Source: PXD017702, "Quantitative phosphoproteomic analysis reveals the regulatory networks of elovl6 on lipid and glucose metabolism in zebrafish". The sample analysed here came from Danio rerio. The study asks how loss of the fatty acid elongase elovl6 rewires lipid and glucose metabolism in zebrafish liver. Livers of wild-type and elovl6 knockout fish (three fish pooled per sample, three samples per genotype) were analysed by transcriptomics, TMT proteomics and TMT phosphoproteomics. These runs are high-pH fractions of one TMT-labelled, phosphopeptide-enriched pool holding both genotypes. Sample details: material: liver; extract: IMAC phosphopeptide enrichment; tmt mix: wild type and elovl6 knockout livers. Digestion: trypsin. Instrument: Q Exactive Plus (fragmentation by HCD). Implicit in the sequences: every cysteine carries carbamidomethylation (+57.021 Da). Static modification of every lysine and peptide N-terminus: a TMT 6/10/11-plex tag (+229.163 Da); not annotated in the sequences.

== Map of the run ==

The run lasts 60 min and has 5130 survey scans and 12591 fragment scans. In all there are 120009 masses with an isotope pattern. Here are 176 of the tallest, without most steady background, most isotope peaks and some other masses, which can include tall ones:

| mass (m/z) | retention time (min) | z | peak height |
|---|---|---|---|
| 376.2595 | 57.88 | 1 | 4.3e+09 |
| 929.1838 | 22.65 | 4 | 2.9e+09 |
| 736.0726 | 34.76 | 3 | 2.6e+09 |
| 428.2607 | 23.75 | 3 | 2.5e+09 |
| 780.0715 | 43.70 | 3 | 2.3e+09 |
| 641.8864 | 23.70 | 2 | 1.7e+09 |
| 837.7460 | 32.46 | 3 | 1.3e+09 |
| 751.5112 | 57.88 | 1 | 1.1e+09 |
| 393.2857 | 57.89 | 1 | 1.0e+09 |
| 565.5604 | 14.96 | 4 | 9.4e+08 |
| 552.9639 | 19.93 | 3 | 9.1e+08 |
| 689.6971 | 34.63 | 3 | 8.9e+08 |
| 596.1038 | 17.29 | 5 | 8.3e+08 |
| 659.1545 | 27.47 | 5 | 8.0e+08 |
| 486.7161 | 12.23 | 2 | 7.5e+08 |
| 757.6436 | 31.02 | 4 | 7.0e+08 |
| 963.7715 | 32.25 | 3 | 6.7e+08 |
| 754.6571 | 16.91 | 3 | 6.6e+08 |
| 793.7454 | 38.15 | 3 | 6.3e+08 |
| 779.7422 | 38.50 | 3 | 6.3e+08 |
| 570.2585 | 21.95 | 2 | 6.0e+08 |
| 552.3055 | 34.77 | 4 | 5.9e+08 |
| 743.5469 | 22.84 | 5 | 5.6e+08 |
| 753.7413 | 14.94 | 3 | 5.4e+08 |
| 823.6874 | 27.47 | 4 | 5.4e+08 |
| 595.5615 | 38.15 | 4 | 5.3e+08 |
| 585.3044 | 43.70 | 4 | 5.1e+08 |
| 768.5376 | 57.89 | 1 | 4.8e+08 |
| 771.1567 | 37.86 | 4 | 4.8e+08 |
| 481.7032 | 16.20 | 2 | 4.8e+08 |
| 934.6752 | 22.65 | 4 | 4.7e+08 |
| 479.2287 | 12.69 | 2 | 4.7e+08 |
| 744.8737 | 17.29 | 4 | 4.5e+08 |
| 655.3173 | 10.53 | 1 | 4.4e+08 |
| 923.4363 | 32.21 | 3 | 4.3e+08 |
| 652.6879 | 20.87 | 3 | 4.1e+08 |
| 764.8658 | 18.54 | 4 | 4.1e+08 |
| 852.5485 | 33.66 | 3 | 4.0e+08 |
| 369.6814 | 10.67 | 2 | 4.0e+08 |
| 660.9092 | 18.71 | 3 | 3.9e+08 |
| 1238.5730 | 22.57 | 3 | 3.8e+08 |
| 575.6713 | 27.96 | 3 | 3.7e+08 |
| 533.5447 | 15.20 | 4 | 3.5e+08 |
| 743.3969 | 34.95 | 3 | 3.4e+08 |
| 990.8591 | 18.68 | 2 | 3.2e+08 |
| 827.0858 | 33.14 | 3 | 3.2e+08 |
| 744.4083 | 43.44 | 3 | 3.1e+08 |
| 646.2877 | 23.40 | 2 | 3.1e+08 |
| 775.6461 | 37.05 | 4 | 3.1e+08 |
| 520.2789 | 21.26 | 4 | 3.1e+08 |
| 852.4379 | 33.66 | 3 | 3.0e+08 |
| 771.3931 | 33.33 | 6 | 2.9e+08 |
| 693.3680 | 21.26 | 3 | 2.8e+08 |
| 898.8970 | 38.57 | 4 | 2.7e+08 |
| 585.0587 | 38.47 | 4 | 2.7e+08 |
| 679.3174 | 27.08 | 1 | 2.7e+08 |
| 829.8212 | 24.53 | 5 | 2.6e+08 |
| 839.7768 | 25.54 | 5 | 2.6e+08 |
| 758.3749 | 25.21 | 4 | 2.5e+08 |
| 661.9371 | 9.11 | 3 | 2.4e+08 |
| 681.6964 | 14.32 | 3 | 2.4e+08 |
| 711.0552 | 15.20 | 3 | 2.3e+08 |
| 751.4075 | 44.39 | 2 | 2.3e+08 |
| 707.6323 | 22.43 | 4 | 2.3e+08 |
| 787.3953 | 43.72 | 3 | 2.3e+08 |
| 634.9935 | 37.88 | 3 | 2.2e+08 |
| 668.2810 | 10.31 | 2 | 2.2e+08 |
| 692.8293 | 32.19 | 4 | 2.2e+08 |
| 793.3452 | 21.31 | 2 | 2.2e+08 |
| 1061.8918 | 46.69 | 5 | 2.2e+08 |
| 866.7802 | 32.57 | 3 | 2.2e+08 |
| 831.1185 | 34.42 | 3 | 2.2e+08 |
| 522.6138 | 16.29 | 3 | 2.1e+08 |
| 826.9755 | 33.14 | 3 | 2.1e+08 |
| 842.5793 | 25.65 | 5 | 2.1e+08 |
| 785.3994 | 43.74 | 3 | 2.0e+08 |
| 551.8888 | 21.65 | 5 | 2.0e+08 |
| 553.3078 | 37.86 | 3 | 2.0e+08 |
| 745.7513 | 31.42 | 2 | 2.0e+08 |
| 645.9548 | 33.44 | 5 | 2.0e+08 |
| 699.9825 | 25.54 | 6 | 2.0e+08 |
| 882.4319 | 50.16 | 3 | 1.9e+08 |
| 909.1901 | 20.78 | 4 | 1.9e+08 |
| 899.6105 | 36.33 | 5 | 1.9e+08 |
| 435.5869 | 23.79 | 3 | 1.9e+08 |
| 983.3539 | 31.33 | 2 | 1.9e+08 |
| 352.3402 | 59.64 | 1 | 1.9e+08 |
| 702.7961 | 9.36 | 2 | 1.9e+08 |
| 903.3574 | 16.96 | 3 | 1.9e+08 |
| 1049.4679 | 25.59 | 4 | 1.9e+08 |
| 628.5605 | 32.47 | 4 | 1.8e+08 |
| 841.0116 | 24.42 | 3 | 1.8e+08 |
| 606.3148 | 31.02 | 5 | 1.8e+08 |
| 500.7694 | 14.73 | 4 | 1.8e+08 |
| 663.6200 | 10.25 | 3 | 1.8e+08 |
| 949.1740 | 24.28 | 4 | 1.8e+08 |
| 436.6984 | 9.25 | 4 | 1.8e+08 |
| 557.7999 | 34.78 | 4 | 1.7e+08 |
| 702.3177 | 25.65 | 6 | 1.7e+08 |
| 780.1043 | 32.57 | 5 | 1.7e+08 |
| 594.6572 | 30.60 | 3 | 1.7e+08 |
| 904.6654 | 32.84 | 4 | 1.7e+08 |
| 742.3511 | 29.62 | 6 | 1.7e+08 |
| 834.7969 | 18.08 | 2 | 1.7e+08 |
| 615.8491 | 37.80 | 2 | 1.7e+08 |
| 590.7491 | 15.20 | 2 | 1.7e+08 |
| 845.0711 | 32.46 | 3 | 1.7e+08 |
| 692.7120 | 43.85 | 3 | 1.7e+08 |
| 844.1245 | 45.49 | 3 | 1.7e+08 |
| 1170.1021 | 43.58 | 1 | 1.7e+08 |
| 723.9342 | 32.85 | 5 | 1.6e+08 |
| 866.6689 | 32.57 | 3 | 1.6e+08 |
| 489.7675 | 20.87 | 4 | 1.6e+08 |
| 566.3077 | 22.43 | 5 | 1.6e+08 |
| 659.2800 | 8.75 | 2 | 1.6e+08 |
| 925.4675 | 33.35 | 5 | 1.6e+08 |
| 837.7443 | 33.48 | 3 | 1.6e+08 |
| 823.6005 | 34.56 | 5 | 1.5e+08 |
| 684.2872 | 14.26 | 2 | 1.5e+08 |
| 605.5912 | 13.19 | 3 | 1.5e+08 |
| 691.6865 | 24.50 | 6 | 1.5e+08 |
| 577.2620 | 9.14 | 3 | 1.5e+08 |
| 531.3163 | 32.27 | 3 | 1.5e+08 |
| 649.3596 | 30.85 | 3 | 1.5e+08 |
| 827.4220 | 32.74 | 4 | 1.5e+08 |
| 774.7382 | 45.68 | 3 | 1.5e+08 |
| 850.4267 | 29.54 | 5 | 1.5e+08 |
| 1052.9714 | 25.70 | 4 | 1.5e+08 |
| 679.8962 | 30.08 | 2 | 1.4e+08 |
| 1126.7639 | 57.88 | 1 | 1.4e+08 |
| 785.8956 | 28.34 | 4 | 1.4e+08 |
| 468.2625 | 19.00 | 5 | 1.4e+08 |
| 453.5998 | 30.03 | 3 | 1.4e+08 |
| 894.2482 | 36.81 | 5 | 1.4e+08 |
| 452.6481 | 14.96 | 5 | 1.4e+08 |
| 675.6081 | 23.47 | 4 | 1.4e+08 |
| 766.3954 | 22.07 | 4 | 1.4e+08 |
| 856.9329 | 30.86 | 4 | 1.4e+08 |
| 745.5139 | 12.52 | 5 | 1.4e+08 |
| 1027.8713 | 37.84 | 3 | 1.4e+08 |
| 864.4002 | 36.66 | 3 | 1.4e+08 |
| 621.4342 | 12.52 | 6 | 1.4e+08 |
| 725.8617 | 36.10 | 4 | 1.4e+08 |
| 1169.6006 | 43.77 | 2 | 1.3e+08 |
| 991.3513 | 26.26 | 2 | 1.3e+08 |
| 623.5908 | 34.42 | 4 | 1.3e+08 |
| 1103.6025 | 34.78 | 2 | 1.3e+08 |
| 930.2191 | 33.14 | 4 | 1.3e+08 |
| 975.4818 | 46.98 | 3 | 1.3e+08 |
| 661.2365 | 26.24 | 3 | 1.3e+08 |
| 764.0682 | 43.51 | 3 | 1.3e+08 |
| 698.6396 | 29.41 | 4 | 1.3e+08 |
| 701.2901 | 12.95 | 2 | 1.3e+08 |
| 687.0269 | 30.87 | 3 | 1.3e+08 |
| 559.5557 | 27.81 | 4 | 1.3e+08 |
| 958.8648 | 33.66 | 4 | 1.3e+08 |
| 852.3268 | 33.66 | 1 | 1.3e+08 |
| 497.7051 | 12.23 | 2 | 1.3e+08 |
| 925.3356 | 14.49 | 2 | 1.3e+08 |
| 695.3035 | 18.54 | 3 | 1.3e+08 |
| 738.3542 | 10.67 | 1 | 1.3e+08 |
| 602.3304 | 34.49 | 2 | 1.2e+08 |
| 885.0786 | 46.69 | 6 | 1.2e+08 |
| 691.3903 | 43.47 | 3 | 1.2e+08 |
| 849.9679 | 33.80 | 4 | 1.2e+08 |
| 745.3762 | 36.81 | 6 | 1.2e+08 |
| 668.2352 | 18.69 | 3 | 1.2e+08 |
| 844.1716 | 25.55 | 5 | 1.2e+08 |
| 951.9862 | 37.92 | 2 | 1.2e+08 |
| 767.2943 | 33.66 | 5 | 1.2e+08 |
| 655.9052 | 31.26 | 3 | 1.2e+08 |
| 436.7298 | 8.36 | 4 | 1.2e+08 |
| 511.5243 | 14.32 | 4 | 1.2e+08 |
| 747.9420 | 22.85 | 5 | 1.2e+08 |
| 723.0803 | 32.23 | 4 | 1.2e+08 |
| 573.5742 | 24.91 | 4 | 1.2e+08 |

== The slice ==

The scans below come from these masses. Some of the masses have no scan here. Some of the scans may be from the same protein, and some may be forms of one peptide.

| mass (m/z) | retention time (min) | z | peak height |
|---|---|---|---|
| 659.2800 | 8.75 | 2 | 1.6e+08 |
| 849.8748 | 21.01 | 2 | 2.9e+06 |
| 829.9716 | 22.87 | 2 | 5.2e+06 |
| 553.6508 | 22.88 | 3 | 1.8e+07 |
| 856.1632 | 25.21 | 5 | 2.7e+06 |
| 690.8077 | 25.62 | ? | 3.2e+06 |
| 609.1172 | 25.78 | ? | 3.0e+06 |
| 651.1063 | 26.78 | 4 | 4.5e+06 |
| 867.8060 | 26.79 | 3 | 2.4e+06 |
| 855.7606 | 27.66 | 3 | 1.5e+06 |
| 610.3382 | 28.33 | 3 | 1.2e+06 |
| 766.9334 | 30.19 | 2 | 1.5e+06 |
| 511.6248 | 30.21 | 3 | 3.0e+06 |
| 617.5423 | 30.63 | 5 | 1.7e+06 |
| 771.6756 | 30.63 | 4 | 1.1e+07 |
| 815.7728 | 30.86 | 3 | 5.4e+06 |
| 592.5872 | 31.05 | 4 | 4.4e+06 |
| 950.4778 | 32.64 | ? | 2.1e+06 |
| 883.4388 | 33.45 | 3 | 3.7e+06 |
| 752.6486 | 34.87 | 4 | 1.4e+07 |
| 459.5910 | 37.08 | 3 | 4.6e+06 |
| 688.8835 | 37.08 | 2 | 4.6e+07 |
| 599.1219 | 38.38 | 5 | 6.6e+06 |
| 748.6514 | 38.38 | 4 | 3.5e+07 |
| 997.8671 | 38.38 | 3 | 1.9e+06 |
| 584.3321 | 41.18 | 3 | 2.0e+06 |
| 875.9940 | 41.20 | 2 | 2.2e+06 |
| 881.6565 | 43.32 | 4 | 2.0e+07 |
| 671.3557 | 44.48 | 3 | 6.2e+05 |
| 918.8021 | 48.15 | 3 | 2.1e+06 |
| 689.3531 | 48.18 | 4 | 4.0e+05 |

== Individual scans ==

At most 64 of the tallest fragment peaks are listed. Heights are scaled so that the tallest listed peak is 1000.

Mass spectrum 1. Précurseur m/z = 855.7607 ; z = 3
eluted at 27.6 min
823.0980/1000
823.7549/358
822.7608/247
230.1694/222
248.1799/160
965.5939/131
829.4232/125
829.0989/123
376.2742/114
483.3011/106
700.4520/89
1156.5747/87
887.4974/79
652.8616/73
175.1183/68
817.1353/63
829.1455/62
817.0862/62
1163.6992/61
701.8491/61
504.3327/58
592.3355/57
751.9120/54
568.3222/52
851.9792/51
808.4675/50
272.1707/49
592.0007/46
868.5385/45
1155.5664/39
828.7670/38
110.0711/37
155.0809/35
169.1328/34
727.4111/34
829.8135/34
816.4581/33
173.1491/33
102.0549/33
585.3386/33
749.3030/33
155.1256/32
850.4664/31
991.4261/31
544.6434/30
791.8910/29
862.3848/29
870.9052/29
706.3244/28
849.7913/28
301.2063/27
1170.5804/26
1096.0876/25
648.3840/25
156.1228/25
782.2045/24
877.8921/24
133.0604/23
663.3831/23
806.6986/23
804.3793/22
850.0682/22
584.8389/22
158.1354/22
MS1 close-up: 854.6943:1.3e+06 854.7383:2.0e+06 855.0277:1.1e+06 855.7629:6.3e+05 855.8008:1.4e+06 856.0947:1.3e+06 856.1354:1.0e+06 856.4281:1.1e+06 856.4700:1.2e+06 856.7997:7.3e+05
Assignments:
mz,ion
175.1183,y1
706.3244,y9++
870.9052,y12++
862.3848,y12-NH3++
851.9792,b9-H3PO4++
823.0980,precursor-H3PO4+++
850.0682,precursor-NH3+++
102.0549,imm(E)
230.1694,tag ion
Best match: KAS(ph)ISEEKCEMENSR (prob. 65%); or KASIS(ph)EEKCEMENSR (prob. 15%); or KASISEEKCEMENS(ph)R (prob. 5%)

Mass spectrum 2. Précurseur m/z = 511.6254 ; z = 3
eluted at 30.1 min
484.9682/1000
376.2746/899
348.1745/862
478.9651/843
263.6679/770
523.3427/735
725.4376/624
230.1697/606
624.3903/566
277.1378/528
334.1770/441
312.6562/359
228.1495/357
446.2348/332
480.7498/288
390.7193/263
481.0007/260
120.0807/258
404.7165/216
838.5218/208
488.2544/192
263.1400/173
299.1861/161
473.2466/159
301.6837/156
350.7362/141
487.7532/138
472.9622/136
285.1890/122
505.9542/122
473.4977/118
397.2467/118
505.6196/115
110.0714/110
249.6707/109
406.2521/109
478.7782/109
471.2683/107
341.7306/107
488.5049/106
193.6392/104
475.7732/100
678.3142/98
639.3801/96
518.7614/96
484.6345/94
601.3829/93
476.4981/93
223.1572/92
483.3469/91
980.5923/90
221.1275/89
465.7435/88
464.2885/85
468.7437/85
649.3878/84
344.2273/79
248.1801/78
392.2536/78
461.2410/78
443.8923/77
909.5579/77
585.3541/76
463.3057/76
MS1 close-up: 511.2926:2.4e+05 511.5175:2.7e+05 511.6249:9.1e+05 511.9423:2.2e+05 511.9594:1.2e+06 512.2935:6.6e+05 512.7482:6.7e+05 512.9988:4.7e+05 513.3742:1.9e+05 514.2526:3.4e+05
Assignments:
mz,ion
376.2746,y1
523.3427,y2
624.3903,y3
725.4376,y4
838.5218,y5
909.5579,y6
980.5923,y7
193.6392,b1++
277.1378,b2++
312.6562,b3++
348.1745,b4++
404.7165,b5++
228.1495,b2-H3PO4++
263.6679,b3-H3PO4++
678.3142,b4-NH3
299.1861,b4-H3PO4++
406.2521,b6-H3PO4++
446.2348,b6-H2O++
478.9651,precursor-H3PO4+++
505.6196,precursor-H2O+++
120.0807,imm(F)
230.1697,tag ion
505.9542,precursor-H2O+++ isotope
Best match: RS(ph)AALTTFK (prob. 99%)

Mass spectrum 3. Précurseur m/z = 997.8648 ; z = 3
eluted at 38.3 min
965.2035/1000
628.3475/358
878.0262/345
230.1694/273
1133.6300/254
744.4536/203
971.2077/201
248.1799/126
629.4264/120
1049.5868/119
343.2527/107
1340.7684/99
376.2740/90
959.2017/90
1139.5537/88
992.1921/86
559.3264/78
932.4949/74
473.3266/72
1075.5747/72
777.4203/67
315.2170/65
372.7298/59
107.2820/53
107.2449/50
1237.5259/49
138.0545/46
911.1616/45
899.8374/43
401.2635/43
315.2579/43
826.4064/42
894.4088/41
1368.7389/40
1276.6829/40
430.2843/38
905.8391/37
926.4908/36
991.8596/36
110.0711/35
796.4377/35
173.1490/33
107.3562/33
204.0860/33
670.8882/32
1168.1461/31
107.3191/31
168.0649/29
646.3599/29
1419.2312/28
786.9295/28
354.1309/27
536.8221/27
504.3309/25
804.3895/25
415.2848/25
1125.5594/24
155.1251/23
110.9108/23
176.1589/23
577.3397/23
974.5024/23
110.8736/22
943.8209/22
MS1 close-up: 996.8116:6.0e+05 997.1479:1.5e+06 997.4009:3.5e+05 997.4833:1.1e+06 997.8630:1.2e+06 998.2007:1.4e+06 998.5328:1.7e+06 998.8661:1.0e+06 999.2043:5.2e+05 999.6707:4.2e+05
Assignments:
mz,ion
376.2740,y1
473.3266,y2
629.4264,y3
315.2170,y3++
744.4536,y4
372.7298,y4++
1340.7684,y10
670.8882,y10++
878.0262,y12++
1049.5868,y15++
1133.6300,y17++
343.2527,b1
430.2843,b2
559.3264,b3
894.4088,b6
1237.5259,b9
826.4064,b11++
1168.1461,y18-H3PO4++
628.3475,b4-H3PO4
796.4377,b6-H3PO4
1139.5537,b9-H3PO4
777.4203,b11-H3PO4++
1075.5747,b17-H3PO4++
315.2579,a1
965.2035,precursor-H3PO4+++
991.8596,precursor-H2O+++
992.1921,precursor-NH3+++
415.2848,internal GK
230.1694,tag ion
Best match: LSES(ph)PAPMDGKPSLAIDDRPK (prob. 99%)

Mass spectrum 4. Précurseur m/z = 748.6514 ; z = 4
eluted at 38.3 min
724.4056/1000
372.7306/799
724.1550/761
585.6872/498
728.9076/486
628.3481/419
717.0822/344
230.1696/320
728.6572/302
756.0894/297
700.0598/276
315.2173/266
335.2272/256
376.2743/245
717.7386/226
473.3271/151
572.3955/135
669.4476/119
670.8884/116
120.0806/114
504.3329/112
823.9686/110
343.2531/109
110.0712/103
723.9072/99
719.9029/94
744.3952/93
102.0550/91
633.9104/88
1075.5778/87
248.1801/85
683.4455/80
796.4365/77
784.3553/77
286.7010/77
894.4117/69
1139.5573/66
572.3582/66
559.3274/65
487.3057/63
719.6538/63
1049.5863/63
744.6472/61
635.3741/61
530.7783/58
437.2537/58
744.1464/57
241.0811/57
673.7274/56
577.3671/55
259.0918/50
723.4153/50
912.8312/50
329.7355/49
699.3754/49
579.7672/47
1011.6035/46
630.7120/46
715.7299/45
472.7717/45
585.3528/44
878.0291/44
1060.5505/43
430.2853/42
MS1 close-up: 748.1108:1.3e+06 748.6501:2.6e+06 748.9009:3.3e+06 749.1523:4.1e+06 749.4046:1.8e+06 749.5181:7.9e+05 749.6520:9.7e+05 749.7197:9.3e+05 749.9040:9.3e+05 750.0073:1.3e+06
The same neutral mass as scan 3, in a different charge state and at about the same time. The peaks in common include scan 3's b6, y1, y2, y3++, y4++, y10++, y12++ and y15++.
Assignments:
mz,ion
376.2743,y1
473.3271,y2
315.2173,y3++
372.7306,y4++
670.8884,y10++
878.0291,y12++
585.6872,y12+++
1049.5863,y15++
700.0598,y15+++
756.0894,y17+++
343.2531,b1
430.2853,b2
559.3274,b3
894.4117,b6
628.3481,b4-H3PO4
796.4365,b6-H3PO4
1139.5573,b9-H3PO4
1075.5778,b17-H3PO4++
724.1550,precursor-H3PO4++++
744.1464,precursor-H2O++++
744.3952,precursor-NH3++++
102.0550,imm(E)
230.1696,tag ion
724.4056,precursor-H3PO4++++ isotope
744.6472,precursor-NH3++++ isotope
Best match: LSES(ph)PAPMDGKPSLAIDDRPK (prob. 99%)

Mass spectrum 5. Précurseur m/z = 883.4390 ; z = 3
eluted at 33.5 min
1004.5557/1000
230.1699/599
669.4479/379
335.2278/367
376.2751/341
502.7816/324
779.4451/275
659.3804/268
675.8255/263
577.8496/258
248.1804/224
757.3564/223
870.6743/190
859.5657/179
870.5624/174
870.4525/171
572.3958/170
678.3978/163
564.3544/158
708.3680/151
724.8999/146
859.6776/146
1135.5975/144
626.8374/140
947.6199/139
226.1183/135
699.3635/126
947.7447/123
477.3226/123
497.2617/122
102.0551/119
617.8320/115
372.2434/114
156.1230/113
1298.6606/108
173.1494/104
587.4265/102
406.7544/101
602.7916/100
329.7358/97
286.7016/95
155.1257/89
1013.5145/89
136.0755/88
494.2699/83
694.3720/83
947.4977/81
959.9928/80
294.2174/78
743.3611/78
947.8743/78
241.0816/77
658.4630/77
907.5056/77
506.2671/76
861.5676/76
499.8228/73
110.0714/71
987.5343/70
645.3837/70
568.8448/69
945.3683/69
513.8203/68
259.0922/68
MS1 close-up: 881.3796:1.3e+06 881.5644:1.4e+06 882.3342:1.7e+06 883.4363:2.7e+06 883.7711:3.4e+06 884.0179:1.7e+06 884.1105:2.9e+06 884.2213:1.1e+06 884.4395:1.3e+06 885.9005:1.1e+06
Assignments:
mz,ion
376.2751,y1
477.3226,y2
564.3544,y3
678.3978,y4
779.4451,y5
907.5056,y6
1004.5557,y7
502.7816,y7++
1135.5975,y8
1298.6606,y9
587.4265,b1
294.2174,b1++
675.8255,b7++
757.3564,b8++
987.5343,y7-NH3
494.2699,y7-NH3++
372.2434,b3-H3PO4++
506.2671,b5-H3PO4++
602.7916,b6-H2O++
626.8374,b7-H3PO4++
708.3680,b8-H3PO4++
226.1183,internal PQ
136.0755,imm(Y)
230.1699,tag ion
Best match: KSS(ph)S(ph)TIQYMPQTNSTK (prob. 40%); or KSS(ph)ST(ph)IQYMPQTNSTK (prob. 25%); or KS(ph)SS(ph)TIQYMPQTNSTK (prob. 15%); or KS(ph)SST(ph)IQYMPQTNSTK (prob. 10%)

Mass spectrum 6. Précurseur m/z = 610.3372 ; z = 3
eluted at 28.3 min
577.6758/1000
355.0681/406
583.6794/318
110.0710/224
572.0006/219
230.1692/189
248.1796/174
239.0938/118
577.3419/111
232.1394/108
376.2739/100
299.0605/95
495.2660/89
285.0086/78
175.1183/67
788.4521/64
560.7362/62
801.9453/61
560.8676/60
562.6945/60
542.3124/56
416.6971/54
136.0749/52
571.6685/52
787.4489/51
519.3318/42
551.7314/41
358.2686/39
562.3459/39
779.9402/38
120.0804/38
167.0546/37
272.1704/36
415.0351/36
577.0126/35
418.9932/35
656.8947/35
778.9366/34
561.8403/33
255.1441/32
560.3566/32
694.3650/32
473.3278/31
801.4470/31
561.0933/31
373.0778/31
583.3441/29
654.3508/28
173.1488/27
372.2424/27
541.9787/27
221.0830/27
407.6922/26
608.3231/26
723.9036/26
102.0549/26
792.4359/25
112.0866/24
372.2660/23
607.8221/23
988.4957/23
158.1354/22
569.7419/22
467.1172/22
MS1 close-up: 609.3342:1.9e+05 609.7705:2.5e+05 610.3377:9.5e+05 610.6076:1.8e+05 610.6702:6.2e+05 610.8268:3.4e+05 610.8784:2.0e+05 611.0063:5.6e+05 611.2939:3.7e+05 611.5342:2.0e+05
Assignments:
mz,ion
175.1183,y1
272.1704,y2
694.3650,y5
372.2660,b2++
255.1441,y2-NH3
988.4957,y8-H3PO4
519.3318,b5-H3PO4++
656.8947,b7-H3PO4++
577.6758,precursor-H3PO4+++
112.0866,imm(R-NH3)
120.0804,imm(F)
230.1692,tag ion
Best match: RKPQS(ph)FQFPR (prob. 65%)

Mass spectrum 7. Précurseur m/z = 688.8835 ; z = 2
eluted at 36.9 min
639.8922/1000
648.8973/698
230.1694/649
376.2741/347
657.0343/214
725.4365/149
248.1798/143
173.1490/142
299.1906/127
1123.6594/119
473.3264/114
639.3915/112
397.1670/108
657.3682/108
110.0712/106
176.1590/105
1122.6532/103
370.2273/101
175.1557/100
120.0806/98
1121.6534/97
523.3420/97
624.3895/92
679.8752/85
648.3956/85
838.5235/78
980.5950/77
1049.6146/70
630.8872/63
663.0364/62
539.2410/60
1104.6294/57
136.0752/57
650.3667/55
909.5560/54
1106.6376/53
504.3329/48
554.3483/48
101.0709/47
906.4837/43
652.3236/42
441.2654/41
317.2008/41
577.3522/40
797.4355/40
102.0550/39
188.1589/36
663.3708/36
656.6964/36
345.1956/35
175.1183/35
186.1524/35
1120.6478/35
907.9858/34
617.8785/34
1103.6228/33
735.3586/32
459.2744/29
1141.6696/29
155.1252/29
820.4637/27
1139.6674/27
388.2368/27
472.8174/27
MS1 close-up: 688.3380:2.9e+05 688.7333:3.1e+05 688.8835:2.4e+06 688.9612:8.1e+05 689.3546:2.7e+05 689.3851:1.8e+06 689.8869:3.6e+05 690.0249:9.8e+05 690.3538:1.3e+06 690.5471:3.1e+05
Compared with scan 2, this peptide measures about 156.10 Da lighter. Shared peaks include scan 2's y1, y2, y3, y4, y5, y6 and y7.
Assignments:
mz,ion
376.2741,y1
523.3420,y2
624.3895,y3
725.4365,y4
838.5235,y5
909.5560,y6
980.5950,y7
397.1670,b1
539.2410,b3
652.3236,b4
370.2273,b2-H3PO4
441.2654,b3-H3PO4
554.3483,b4-H3PO4
735.3586,b5-H2O
639.8922,precursor-H3PO4++
679.8752,precursor-H2O++
120.0806,imm(F)
230.1694,tag ion
Best match: S(ph)AALTTFK (prob. 99%)

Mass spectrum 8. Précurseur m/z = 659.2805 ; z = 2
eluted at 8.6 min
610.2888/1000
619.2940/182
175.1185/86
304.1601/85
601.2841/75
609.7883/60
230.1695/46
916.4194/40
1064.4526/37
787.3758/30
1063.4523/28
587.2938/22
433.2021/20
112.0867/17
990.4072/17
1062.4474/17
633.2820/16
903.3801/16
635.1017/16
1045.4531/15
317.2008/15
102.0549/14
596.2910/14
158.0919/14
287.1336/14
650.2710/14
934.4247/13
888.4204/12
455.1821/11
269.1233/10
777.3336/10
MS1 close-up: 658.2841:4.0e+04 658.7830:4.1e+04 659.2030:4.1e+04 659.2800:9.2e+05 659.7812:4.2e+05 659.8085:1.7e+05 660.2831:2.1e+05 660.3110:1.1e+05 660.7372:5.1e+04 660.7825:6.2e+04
Assignments:
mz,ion
175.1185,y1
304.1601,y2
433.2021,y3
633.2820,y5
777.3336,y7
317.2008,b1
158.0919,y1-NH3
287.1336,y2-NH3
903.3801,y9-H3PO4
587.2938,b5-H3PO4
787.3758,b7-H3PO4
916.4194,b8-H3PO4
1045.4531,b9-H3PO4
610.2888,precursor-H3PO4++
650.2710,precursor-H2O++
102.0549,imm(E)
112.0867,imm(R-NH3)
230.1695,tag ion
Best match: SGS(ph)GSAEEER (prob. 90%); or SGSGS(ph)AEEER (prob. 5%)

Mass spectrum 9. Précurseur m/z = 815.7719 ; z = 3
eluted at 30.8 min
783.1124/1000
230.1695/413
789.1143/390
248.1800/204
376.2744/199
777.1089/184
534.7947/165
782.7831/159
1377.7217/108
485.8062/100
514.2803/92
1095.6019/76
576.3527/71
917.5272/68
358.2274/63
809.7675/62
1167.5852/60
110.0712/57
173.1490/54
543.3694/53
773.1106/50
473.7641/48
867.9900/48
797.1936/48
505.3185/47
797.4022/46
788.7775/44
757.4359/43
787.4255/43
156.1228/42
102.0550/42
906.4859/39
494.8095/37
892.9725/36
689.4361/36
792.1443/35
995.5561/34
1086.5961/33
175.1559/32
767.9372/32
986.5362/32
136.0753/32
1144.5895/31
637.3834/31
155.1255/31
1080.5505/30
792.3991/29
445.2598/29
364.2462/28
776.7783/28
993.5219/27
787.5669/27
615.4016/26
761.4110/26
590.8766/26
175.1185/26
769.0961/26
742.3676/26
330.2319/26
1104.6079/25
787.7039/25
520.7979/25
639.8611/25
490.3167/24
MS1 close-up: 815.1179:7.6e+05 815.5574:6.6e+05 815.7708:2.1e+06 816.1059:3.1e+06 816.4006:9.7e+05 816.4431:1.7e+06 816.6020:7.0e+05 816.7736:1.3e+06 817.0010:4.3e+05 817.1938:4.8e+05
Assignments:
mz,ion
376.2744,y1
505.3185,y2
576.3527,y3
689.4361,y4
906.4859,y6
993.5219,y7
1080.5505,y8
1167.5852,y9
1377.7217,y11
867.9900,y12++
917.5272,y13++
358.2274,b1
445.2598,b2
534.7947,b5++
639.8611,b7++
995.5561,y15-H3PO4++
514.2803,b3-H3PO4
485.8062,b5-H3PO4++
590.8766,b7-H3PO4++
761.4110,b10-H2O++
986.5362,b15-H3PO4++
330.2319,a1
783.1124,precursor-H3PO4+++
809.7675,precursor-H2O+++
102.0550,imm(E)
230.1695,tag ion
Best match: QSS(ph)VKPISSSGCLAEK (prob. 98%)

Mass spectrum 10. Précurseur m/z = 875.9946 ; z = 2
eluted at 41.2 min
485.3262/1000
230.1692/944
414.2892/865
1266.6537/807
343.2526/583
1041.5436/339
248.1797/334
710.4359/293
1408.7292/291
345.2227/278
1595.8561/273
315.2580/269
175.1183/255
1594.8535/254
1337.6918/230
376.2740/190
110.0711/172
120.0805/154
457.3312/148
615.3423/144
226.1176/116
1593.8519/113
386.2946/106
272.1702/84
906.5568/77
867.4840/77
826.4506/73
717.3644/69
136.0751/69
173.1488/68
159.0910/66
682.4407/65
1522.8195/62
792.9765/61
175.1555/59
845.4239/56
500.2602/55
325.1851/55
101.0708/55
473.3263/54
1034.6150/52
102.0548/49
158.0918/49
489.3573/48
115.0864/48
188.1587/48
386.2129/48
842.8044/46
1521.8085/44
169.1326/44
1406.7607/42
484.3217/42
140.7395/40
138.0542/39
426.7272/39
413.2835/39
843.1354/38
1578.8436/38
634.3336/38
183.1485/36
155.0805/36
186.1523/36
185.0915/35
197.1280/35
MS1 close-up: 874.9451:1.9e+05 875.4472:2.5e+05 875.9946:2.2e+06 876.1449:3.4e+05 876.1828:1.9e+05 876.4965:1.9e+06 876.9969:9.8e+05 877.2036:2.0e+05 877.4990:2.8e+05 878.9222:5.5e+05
Assignments:
mz,ion
175.1183,y1
345.2227,y3
717.3644,y6
845.4239,y7
1041.5436,y9
1266.6537,y11
1337.6918,y12
1408.7292,y13
343.2526,b1
414.2892,b2
485.3262,b3
710.4359,b5
906.5568,b7
1034.6150,b8
1406.7607,b11
158.0918,y1-NH3
315.2580,a1
386.2946,a2
457.3312,a3
682.4407,a5
867.4840,precursor-NH3++
169.1326,internal PV-CO
197.1280,internal PV
226.1176,internal PQ
325.1851,internal QPV
101.0708,imm(Q)
102.0548,imm(E)
159.0910,imm(W)
230.1692,tag ion
Best match: LAAPQPVQGWEGIR (prob. 99%)

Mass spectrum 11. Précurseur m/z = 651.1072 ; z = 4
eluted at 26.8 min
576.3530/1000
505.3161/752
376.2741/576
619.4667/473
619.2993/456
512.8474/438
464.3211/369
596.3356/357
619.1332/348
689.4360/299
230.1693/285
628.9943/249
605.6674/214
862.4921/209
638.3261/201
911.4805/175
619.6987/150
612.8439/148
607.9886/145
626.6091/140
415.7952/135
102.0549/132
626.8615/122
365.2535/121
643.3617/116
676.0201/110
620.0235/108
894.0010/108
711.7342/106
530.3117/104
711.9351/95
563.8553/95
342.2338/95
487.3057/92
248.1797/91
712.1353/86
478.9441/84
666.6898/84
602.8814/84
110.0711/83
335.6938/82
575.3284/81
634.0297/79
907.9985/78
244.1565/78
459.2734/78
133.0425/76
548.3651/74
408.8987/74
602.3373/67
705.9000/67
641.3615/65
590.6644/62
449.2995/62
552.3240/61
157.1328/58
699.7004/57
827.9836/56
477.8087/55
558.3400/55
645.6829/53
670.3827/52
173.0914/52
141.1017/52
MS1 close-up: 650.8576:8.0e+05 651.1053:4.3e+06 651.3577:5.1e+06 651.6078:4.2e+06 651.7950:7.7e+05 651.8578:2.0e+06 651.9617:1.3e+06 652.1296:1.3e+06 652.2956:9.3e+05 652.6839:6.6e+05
Compared with scan 9, the neutral mass is about 156.11 Da heavier. Shared peaks include scan 9's y1, y2, y3 and y4. Shifted by that mass, divided by the ion's charge: that scan's b5++ to 612.8439 (b6++ here).
Assignments:
mz,ion
376.2741,y1
505.3161,y2
576.3530,y3
689.4360,y4
612.8439,b6++
408.8987,b6+++
478.9441,b8+++
638.3261,b13+++
676.0201,b14+++
699.7004,b15+++
487.3057,y2-H2O
244.1565,y2-H2O++
558.3400,y3-H2O
670.3827,b4-H3PO4
335.6938,b4-H3PO4++
563.8553,b6-H3PO4++
827.9836,b12-H3PO4++
907.9985,b13-H3PO4++
626.6091,precursor-H3PO4++++
102.0549,imm(E)
133.0425,imm(C(cam))
230.1693,tag ion
626.8615,precursor-H3PO4++++ isotope
Best match: RQSS(ph)VKPISSSGCLAEK (prob. 70%); or RQS(ph)SVKPISSSGCLAEK (prob. 30%)

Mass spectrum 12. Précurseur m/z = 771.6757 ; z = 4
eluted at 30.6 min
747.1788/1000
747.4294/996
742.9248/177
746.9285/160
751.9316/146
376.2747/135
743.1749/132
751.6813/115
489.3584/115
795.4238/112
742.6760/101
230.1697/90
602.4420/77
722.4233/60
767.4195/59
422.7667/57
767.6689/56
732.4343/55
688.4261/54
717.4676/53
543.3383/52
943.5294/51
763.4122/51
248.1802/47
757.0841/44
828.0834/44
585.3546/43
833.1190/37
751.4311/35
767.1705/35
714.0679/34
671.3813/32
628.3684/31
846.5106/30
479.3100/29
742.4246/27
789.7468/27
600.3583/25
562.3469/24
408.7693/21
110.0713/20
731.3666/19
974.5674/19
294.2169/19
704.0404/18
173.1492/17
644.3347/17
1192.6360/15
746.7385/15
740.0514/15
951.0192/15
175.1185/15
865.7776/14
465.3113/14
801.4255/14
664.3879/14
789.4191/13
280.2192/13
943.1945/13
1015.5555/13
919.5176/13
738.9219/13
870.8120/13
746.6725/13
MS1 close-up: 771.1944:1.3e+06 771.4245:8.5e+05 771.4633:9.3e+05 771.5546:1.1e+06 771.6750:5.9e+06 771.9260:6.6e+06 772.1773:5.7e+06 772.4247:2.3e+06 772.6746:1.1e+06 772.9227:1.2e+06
Assignments:
mz,ion
376.2747,y1
489.3584,y2
602.4420,y3
717.4676,y4
846.5106,y5
974.5674,y6
294.2169,b1++
422.7667,b3++
479.3100,b4++
543.3383,b5++
600.3583,b6++
664.3879,b7++
562.3469,b8+++
704.0404,b11+++
789.7468,b13+++
828.0834,b14+++
865.7776,b15+++
951.0192,y12-H3PO4++
1192.6360,b14-H3PO4++
747.1788,precursor-H3PO4++++
767.1705,precursor-H2O++++
767.4195,precursor-NH3++++
230.1697,tag ion
747.4294,precursor-H3PO4++++ isotope
767.6689,precursor-NH3++++ isotope
Best match: KQELQNQKS(ph)EEQEDIIK (prob. 99%)

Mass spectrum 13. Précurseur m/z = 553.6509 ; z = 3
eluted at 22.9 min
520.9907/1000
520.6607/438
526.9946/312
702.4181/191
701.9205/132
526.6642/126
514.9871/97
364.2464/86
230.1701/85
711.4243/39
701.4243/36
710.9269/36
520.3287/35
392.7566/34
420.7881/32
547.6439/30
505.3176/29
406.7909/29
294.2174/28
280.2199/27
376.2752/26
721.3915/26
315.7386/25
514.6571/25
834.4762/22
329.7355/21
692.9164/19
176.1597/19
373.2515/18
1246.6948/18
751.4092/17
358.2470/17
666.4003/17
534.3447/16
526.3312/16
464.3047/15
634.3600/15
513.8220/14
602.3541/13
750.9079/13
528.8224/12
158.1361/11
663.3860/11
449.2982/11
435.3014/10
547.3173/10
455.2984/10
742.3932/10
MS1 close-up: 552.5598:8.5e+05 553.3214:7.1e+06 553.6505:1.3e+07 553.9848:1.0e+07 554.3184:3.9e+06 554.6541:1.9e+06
Assignments:
mz,ion
376.2752,y1
505.3176,y2
634.3600,y3
721.3915,y4
834.4762,y5
294.2174,b1++
329.7355,b2++
364.2464,b3-H3PO4++
420.7881,b4-H3PO4++
464.3047,b5-H3PO4++
528.8224,b6-H3PO4++
520.9907,precursor-H3PO4+++
547.6439,precursor-H2O+++
230.1701,tag ion
Best match: KAS(ph)ISEEK (prob. 99%)

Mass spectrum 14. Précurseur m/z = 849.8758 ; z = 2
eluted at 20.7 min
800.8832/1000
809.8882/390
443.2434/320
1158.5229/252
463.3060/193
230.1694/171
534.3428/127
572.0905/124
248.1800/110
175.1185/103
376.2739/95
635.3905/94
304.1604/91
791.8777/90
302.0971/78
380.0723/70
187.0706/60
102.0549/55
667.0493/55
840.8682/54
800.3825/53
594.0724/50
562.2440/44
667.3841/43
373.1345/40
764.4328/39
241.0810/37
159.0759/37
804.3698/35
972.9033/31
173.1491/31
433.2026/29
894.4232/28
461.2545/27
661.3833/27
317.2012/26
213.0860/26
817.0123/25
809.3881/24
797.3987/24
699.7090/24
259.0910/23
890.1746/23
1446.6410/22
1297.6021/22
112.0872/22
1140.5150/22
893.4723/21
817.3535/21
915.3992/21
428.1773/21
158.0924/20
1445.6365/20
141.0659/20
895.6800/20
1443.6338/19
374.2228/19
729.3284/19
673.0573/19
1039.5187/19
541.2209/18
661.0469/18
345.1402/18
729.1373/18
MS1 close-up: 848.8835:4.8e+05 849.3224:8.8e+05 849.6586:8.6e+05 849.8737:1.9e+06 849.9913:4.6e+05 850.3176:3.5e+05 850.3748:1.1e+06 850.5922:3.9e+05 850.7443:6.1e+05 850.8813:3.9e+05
Assignments:
mz,ion
175.1185,y1
304.1604,y2
433.2026,y3
562.2440,y4
804.3698,y6
1158.5229,y9
317.2012,b1
374.2228,b2
541.2209,b3
158.0924,y1-NH3
915.3992,y7-H2O
1140.5150,y9-H2O
443.2434,b3-H3PO4
797.3987,b6-H3PO4
1039.5187,b8-H3PO4
1297.6021,b10-H3PO4
800.8832,precursor-H3PO4++
840.8682,precursor-H2O++
241.0810,internal EQ(deam)-H2O
259.0910,internal EQ(deam)
102.0549,imm(E)
112.0872,imm(R-NH3)
230.1694,tag ion
Best match: SGS(ph)PQEIEQ(deam)EER (prob. 90%)

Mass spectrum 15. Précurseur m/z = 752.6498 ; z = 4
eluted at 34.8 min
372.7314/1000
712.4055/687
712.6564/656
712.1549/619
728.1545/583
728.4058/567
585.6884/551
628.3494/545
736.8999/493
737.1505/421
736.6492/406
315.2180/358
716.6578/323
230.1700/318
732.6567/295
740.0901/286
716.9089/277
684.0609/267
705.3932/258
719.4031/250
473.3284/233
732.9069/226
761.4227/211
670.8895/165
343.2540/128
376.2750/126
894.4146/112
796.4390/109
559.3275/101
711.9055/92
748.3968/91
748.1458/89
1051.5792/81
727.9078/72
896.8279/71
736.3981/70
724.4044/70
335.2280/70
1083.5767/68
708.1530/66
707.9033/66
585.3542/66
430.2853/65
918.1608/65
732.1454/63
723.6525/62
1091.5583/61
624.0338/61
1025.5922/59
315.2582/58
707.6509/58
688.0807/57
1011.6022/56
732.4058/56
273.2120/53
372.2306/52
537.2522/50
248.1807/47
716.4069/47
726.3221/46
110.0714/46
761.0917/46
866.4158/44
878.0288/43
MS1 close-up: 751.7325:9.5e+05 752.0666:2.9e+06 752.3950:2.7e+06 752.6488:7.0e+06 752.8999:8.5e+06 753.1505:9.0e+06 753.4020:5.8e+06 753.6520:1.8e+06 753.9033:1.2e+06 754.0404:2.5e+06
Compared with scan 4, the neutral mass is about 15.99 Da heavier. Shared peaks include that scan's b6, y1, y2, y3++, y4++, y10++, y12++ and y12+++. Moved by the same mass, divided by the ion's charge: that scan's y15+++ to 705.3932, y17+++ to 761.4227.
Assignments:
mz,ion
376.2750,y1
473.3284,y2
315.2180,y3++
372.7314,y4++
670.8895,y10++
878.0288,y12++
585.6884,y12+++
624.0338,y13+++
705.3932,y15+++
761.4227,y17+++
343.2540,b1
430.2853,b2
559.3275,b3
726.3221,b4
894.4146,b6
1025.5922,y7-H2O
628.3494,b4-H3PO4
796.4390,b6-H3PO4
1083.5767,b17-H3PO4++
315.2582,a1
866.4158,a6
728.1545,precursor-H3PO4++++
736.6492,precursor-CH4SO++++
748.1458,precursor-H2O++++
748.3968,precursor-NH3++++
230.1700,tag ion
728.4058,precursor-H3PO4++++ isotope
736.8999,precursor-CH4SO++++ isotope
737.1505,precursor-CH4SO++++ 2nd isotope
Best match: LSES(ph)PAPM(ox)DGKPSLAIDDRPK (prob. 99%)

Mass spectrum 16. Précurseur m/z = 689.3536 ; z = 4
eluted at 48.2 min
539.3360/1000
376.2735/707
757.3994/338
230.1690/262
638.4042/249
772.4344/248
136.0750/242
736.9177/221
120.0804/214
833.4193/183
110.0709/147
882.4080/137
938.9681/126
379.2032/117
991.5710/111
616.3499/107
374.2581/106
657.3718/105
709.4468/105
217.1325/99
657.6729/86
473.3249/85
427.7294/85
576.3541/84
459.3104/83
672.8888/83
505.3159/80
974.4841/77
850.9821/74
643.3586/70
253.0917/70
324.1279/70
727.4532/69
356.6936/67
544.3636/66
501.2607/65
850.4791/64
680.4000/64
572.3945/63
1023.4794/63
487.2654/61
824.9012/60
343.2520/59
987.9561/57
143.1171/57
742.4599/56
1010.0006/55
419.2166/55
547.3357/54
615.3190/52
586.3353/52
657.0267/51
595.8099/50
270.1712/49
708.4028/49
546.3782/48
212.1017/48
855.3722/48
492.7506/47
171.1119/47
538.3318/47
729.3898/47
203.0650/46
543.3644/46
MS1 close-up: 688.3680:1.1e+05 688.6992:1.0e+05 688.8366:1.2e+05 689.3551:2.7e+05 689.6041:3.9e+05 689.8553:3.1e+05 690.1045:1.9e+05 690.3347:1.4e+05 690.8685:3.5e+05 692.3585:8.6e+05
Assignments:
mz,ion
376.2735,y1
539.3360,y2
270.1712,y2++
638.4042,y3
709.4468,y4
991.5710,y7
343.2520,b1
855.3722,b6
824.9012,b13++
882.4080,b14++
987.9561,b16++
1023.4794,b17++
643.3586,b5-H3PO4
757.3994,b6-H3PO4
833.4193,b14-H3PO4++
938.9681,b16-H3PO4++
974.4841,b17-H3PO4++
1010.0006,b18-H3PO4++
143.1171,internal AV-CO
171.1119,internal AV
212.1017,internal NP
253.0917,internal HD
324.1279,internal AHD
110.0709,imm(H)
120.0804,imm(F)
136.0750,imm(Y)
230.1690,tag ion
Best match: ISS(ph)GSNPFLDIAHDPNAAVYK (prob. 35%); or ISSGS(ph)NPFLDIAHDPNAAVYK (prob. 30%); or IS(ph)SGSNPFLDIAHDPNAAVYK (prob. 30%)

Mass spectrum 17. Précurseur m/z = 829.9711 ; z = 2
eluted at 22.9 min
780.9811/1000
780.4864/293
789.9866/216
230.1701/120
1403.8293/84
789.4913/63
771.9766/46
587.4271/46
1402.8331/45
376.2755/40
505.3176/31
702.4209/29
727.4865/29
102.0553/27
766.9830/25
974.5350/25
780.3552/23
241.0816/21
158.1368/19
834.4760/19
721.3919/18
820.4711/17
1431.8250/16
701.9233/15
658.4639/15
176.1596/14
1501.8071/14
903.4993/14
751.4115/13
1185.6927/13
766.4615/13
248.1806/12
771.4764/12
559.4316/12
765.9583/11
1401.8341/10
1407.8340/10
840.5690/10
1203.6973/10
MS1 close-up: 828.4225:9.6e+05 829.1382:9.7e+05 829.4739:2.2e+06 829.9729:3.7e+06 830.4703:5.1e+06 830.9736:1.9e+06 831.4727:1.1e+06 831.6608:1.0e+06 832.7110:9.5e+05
The same neutral mass as scan 13, in a different charge state and at about the same time. Recurring here: scan 13's y1, y2, y4 and y5.
Assignments:
mz,ion
376.2755,y1
505.3176,y2
721.3919,y4
834.4760,y5
587.4271,b1
658.4639,b2
903.4993,y6-H3PO4
974.5350,y7-H3PO4
727.4865,b3-H3PO4
840.5690,b4-H3PO4
1185.6927,b7-H3PO4
559.4316,a1
780.9811,precursor-H3PO4++
102.0553,imm(E)
230.1701,tag ion
Best match: KAS(ph)ISEEK (prob. 99%)

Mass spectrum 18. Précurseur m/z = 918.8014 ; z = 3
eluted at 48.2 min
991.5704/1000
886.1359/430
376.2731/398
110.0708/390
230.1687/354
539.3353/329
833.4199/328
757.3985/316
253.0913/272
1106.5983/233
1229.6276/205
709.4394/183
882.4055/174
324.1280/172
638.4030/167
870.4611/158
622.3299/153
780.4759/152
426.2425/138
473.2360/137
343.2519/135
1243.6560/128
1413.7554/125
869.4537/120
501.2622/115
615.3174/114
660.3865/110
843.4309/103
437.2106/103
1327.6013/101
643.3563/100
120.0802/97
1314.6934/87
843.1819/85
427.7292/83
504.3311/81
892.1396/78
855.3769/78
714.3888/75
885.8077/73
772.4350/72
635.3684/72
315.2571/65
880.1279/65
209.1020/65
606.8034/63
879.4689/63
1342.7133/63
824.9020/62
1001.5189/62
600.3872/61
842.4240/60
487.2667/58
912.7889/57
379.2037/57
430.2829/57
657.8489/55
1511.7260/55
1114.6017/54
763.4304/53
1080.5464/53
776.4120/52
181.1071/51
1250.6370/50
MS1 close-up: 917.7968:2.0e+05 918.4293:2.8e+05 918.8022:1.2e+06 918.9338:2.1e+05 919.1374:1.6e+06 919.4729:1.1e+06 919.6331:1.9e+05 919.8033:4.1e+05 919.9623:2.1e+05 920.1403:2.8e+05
Assignments:
mz,ion
376.2731,y1
539.3353,y2
638.4030,y3
709.4394,y4
780.4759,y5
991.5704,y7
1106.5983,y8
1243.6560,y9
622.3299,y9++
1314.6934,y10
657.8489,y10++
714.3888,y11++
343.2519,b1
430.2829,b2
855.3769,b6
1327.6013,b10
1511.7260,b12
824.9020,b13++
882.4055,b14++
643.3563,b5-H3PO4
757.3985,b6-H3PO4
1001.5189,b8-H3PO4
1114.6017,b9-H3PO4
1229.6276,b10-H3PO4
1342.7133,b11-H3PO4
1413.7554,b12-H3PO4
833.4199,b14-H3PO4++
315.2571,a1
886.1359,precursor-H3PO4+++
912.7889,precursor-H2O+++
181.1071,internal AH-CO
209.1020,internal AH
253.0913,internal HD
324.1280,internal AHD
437.2106,internal DIAH
473.2360,internal PFLD
110.0708,imm(H)
120.0802,imm(F)
230.1687,tag ion
Best match: ISSGS(ph)NPFLDIAHDPNAAVYK (prob. 55%); or ISS(ph)GSNPFLDIAHDPNAAVYK (prob. 45%)

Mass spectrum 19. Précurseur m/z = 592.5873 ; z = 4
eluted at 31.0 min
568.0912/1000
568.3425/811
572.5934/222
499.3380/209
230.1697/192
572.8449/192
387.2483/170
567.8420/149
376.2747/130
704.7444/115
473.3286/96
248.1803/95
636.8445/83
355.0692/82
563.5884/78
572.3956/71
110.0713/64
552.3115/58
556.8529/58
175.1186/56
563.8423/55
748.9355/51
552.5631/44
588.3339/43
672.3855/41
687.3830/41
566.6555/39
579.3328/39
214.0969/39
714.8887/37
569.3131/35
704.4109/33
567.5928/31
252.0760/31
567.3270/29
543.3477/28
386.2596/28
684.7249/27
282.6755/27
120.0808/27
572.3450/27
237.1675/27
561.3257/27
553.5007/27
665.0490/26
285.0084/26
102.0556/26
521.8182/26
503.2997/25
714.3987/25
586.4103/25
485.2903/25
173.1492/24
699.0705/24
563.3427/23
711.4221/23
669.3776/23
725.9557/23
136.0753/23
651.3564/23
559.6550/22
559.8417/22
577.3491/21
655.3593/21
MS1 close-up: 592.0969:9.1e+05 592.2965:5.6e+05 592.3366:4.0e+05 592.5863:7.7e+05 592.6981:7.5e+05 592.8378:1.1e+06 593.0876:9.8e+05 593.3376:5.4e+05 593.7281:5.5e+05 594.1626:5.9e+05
Assignments:
mz,ion
376.2747,y1
572.3956,y3
499.3380,y7++
556.8529,y8++
387.2483,b3++
748.9355,y12-H3PO4++
521.8182,b6-H3PO4++
579.3328,b7-H3PO4++
636.8445,b8-H3PO4++
714.8887,b10-H3PO4++
568.0912,precursor-H3PO4++++
588.3339,precursor-NH3++++
230.1697,tag ion
568.3425,precursor-H3PO4++++ isotope
Best match: AKDTVS(ph)DDGVLRPVK (prob. 75%); or AKDT(ph)VSDDGVLRPVK (prob. 25%)

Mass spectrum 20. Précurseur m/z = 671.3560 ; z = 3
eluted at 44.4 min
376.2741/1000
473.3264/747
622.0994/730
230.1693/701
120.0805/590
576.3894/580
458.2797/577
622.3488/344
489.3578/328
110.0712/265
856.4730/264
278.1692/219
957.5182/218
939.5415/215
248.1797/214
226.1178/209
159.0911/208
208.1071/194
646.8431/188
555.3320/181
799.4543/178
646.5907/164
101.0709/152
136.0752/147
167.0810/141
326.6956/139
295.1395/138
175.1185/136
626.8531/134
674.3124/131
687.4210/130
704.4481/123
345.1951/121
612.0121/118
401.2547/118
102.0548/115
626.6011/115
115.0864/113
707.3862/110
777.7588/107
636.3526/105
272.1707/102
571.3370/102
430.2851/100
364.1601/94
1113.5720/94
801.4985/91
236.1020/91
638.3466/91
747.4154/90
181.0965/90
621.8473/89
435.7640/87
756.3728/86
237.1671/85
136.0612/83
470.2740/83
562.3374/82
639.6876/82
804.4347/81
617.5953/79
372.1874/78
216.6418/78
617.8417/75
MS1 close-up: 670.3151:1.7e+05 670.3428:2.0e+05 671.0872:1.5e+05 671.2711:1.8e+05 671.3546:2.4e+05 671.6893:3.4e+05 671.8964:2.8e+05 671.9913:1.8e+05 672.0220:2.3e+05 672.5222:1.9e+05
Assignments:
mz,ion
376.2741,y1
489.3578,y2
576.3894,y3
704.4481,y4
801.4985,y5
401.2547,y5++
345.1951,b1
458.2797,b2
555.3320,b3
799.4543,b5
856.4730,b6
957.5182,b7
687.4210,y4-NH3
435.7640,y6-H3PO4++
1113.5720,b9-H3PO4
430.2851,a2
101.0709,imm(Q)
120.0805,imm(F)
230.1693,tag ion
Best match: DLPPFGTSS(ph)PQSLK (prob. 90%); or DLPPFGTS(ph)SPQSLK (prob. 5%)

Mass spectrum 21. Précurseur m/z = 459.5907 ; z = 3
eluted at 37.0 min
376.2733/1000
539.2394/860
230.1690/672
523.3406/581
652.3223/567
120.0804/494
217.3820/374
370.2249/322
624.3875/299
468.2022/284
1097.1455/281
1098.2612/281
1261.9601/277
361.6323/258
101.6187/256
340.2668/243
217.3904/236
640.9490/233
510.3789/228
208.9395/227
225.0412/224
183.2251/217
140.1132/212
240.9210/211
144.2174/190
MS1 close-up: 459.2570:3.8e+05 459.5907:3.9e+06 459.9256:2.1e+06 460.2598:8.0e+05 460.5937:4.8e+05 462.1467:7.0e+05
The same neutral mass as scan 7, in a different charge state and at about the same time. The peaks in common include scan 7's b3, b4, y1, y2 and y3.
Assignments:
mz,ion
376.2733,y1
523.3406,y2
624.3875,y3
468.2022,b2
539.2394,b3
652.3223,b4
370.2249,b2-H3PO4
120.0804,imm(F)
230.1690,tag ion
Best match: S(ph)AALTTFK (prob. 99%)

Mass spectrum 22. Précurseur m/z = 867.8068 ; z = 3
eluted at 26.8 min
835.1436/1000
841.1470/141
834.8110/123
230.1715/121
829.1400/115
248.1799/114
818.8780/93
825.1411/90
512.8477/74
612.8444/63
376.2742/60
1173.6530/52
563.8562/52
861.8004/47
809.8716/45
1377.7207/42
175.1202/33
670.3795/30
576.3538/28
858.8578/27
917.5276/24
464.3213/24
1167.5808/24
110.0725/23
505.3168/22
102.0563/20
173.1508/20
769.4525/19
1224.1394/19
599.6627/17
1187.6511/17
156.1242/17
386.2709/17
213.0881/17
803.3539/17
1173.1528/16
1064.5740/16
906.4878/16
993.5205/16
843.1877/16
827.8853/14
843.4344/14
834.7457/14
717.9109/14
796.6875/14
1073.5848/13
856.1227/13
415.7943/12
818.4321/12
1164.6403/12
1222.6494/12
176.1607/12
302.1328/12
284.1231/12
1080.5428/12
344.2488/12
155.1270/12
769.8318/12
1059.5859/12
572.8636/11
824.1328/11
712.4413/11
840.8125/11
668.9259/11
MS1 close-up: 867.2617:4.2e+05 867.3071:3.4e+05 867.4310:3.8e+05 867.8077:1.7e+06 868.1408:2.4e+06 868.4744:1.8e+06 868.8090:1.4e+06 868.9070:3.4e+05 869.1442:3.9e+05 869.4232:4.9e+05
Compared with scan 9, this peptide measures about 156.10 Da heavier. Shared peaks include scan 9's y2, y3, y6, y7, y8, y9, y11 and y13++. Moved by the same mass, divided by the ion's charge: that scan's b5++ to 612.8444 (b6++ here), b7++ to 717.9109 (b8++ here).
Assignments:
mz,ion
376.2742,y1
505.3168,y2
576.3538,y3
906.4878,y6
993.5205,y7
1080.5428,y8
1167.5808,y9
1377.7207,y11
917.5276,y13++
386.2709,b1
612.8444,b6++
717.9109,b8++
1059.5859,y16-H3PO4++
670.3795,b4-H3PO4
769.4525,b5-H3PO4
563.8562,b6-H3PO4++
668.9259,b8-H3PO4++
712.4413,b9-H3PO4++
1064.5740,b16-H3PO4++
835.1436,precursor-H3PO4+++
861.8004,precursor-H2O+++
230.1715,tag ion
Best match: RQSS(ph)VKPISSSGCLAEK (prob. 60%); or RQS(ph)SVKPISSSGCLAEK (prob. 40%)

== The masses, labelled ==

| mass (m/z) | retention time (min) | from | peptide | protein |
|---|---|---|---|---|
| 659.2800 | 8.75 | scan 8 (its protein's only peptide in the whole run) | SGS(ph)GSAEEER (site uncertain) | gigyf2 (rests on one peptide) |
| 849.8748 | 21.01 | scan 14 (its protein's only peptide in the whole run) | SGS(ph)PQEIEQ(deam)EER | riox2 (rests on one peptide) |
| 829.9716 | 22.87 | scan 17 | KAS(ph)ISEEK | eif4g3a |
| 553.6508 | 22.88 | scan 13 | KAS(ph)ISEEK | eif4g3a |
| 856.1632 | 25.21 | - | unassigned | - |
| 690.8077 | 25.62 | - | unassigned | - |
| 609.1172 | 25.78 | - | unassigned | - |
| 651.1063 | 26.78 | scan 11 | RQSS(ph)VKPISSSGCLAEK (site uncertain) | anapc1 |
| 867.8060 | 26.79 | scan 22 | RQSS(ph)VKPISSSGCLAEK (site uncertain) | anapc1 |
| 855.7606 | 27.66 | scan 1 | KAS(ph)ISEEKCEMENSR (site uncertain) | eif4g3a |
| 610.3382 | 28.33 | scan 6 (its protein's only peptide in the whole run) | RKPQS(ph)FQFPR (uncertain) | gramd2b, if the peptide is right (rests on one peptide) |
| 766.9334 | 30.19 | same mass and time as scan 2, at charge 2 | RS(ph)AALTTFK | itsn2b |
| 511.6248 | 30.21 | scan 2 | RS(ph)AALTTFK | itsn2b |
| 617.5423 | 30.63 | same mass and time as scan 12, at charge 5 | KQELQNQKS(ph)EEQEDIIK | itsn2b |
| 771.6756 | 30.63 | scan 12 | KQELQNQKS(ph)EEQEDIIK | itsn2b |
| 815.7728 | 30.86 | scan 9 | QSS(ph)VKPISSSGCLAEK | anapc1 |
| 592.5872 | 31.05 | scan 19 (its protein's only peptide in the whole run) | AKDTVS(ph)DDGVLRPVK (site uncertain) | nol6 (rests on one peptide) |
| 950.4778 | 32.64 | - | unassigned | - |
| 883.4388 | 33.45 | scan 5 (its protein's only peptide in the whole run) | KSS(ph)S(ph)TIQYMPQTNSTK (site uncertain) | camk2b1 (rests on one peptide) |
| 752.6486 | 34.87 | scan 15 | LSES(ph)PAPM(ox)DGKPSLAIDDRPK | eif4g3a |
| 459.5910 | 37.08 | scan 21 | S(ph)AALTTFK | itsn2b |
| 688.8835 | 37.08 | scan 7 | S(ph)AALTTFK | itsn2b |
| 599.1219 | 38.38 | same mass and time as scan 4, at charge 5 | LSES(ph)PAPMDGKPSLAIDDRPK | eif4g3a |
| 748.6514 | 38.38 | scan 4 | LSES(ph)PAPMDGKPSLAIDDRPK | eif4g3a |
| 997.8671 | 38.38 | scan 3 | LSES(ph)PAPMDGKPSLAIDDRPK | eif4g3a |
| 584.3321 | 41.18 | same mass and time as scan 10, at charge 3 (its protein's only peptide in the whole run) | LAAPQPVQGWEGIR | ces2a (rests on one peptide) |
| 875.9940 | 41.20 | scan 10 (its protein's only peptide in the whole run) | LAAPQPVQGWEGIR | ces2a (rests on one peptide) |
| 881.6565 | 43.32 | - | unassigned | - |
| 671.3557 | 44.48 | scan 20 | DLPPFGTSS(ph)PQSLK (site uncertain) | rapgef2b |
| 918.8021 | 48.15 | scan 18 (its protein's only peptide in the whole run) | ISSGS(ph)NPFLDIAHDPNAAVYK (site uncertain) | psd3l (rests on one peptide) |
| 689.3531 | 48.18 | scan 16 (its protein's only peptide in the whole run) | ISS(ph)GSNPFLDIAHDPNAAVYK (site uncertain) | psd3l (rests on one peptide) |

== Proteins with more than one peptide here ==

- Scans 1, 3, 4, 13, 15 and 17: 3 peptides of Eukaryotic translation initiation factor 4 gamma, 3a (eif4g3a, A0A140LGN9). These scans cover residues 389-409 and 1308-1322 of its 1711 residues.
- Scans 2, 7, 12 and 21: 3 peptides of Intersectin-2b isoform X1 (itsn2b, A0A8M2B5Q5). These scans cover residues 468-484 and 932-940 of its 1837 residues.
- Scans 9, 11 and 22: 2 peptides of Anaphase-promoting complex subunit 1 (anapc1, A0A2R8QA59). These scans cover residues 909-925 of its 1932 residues.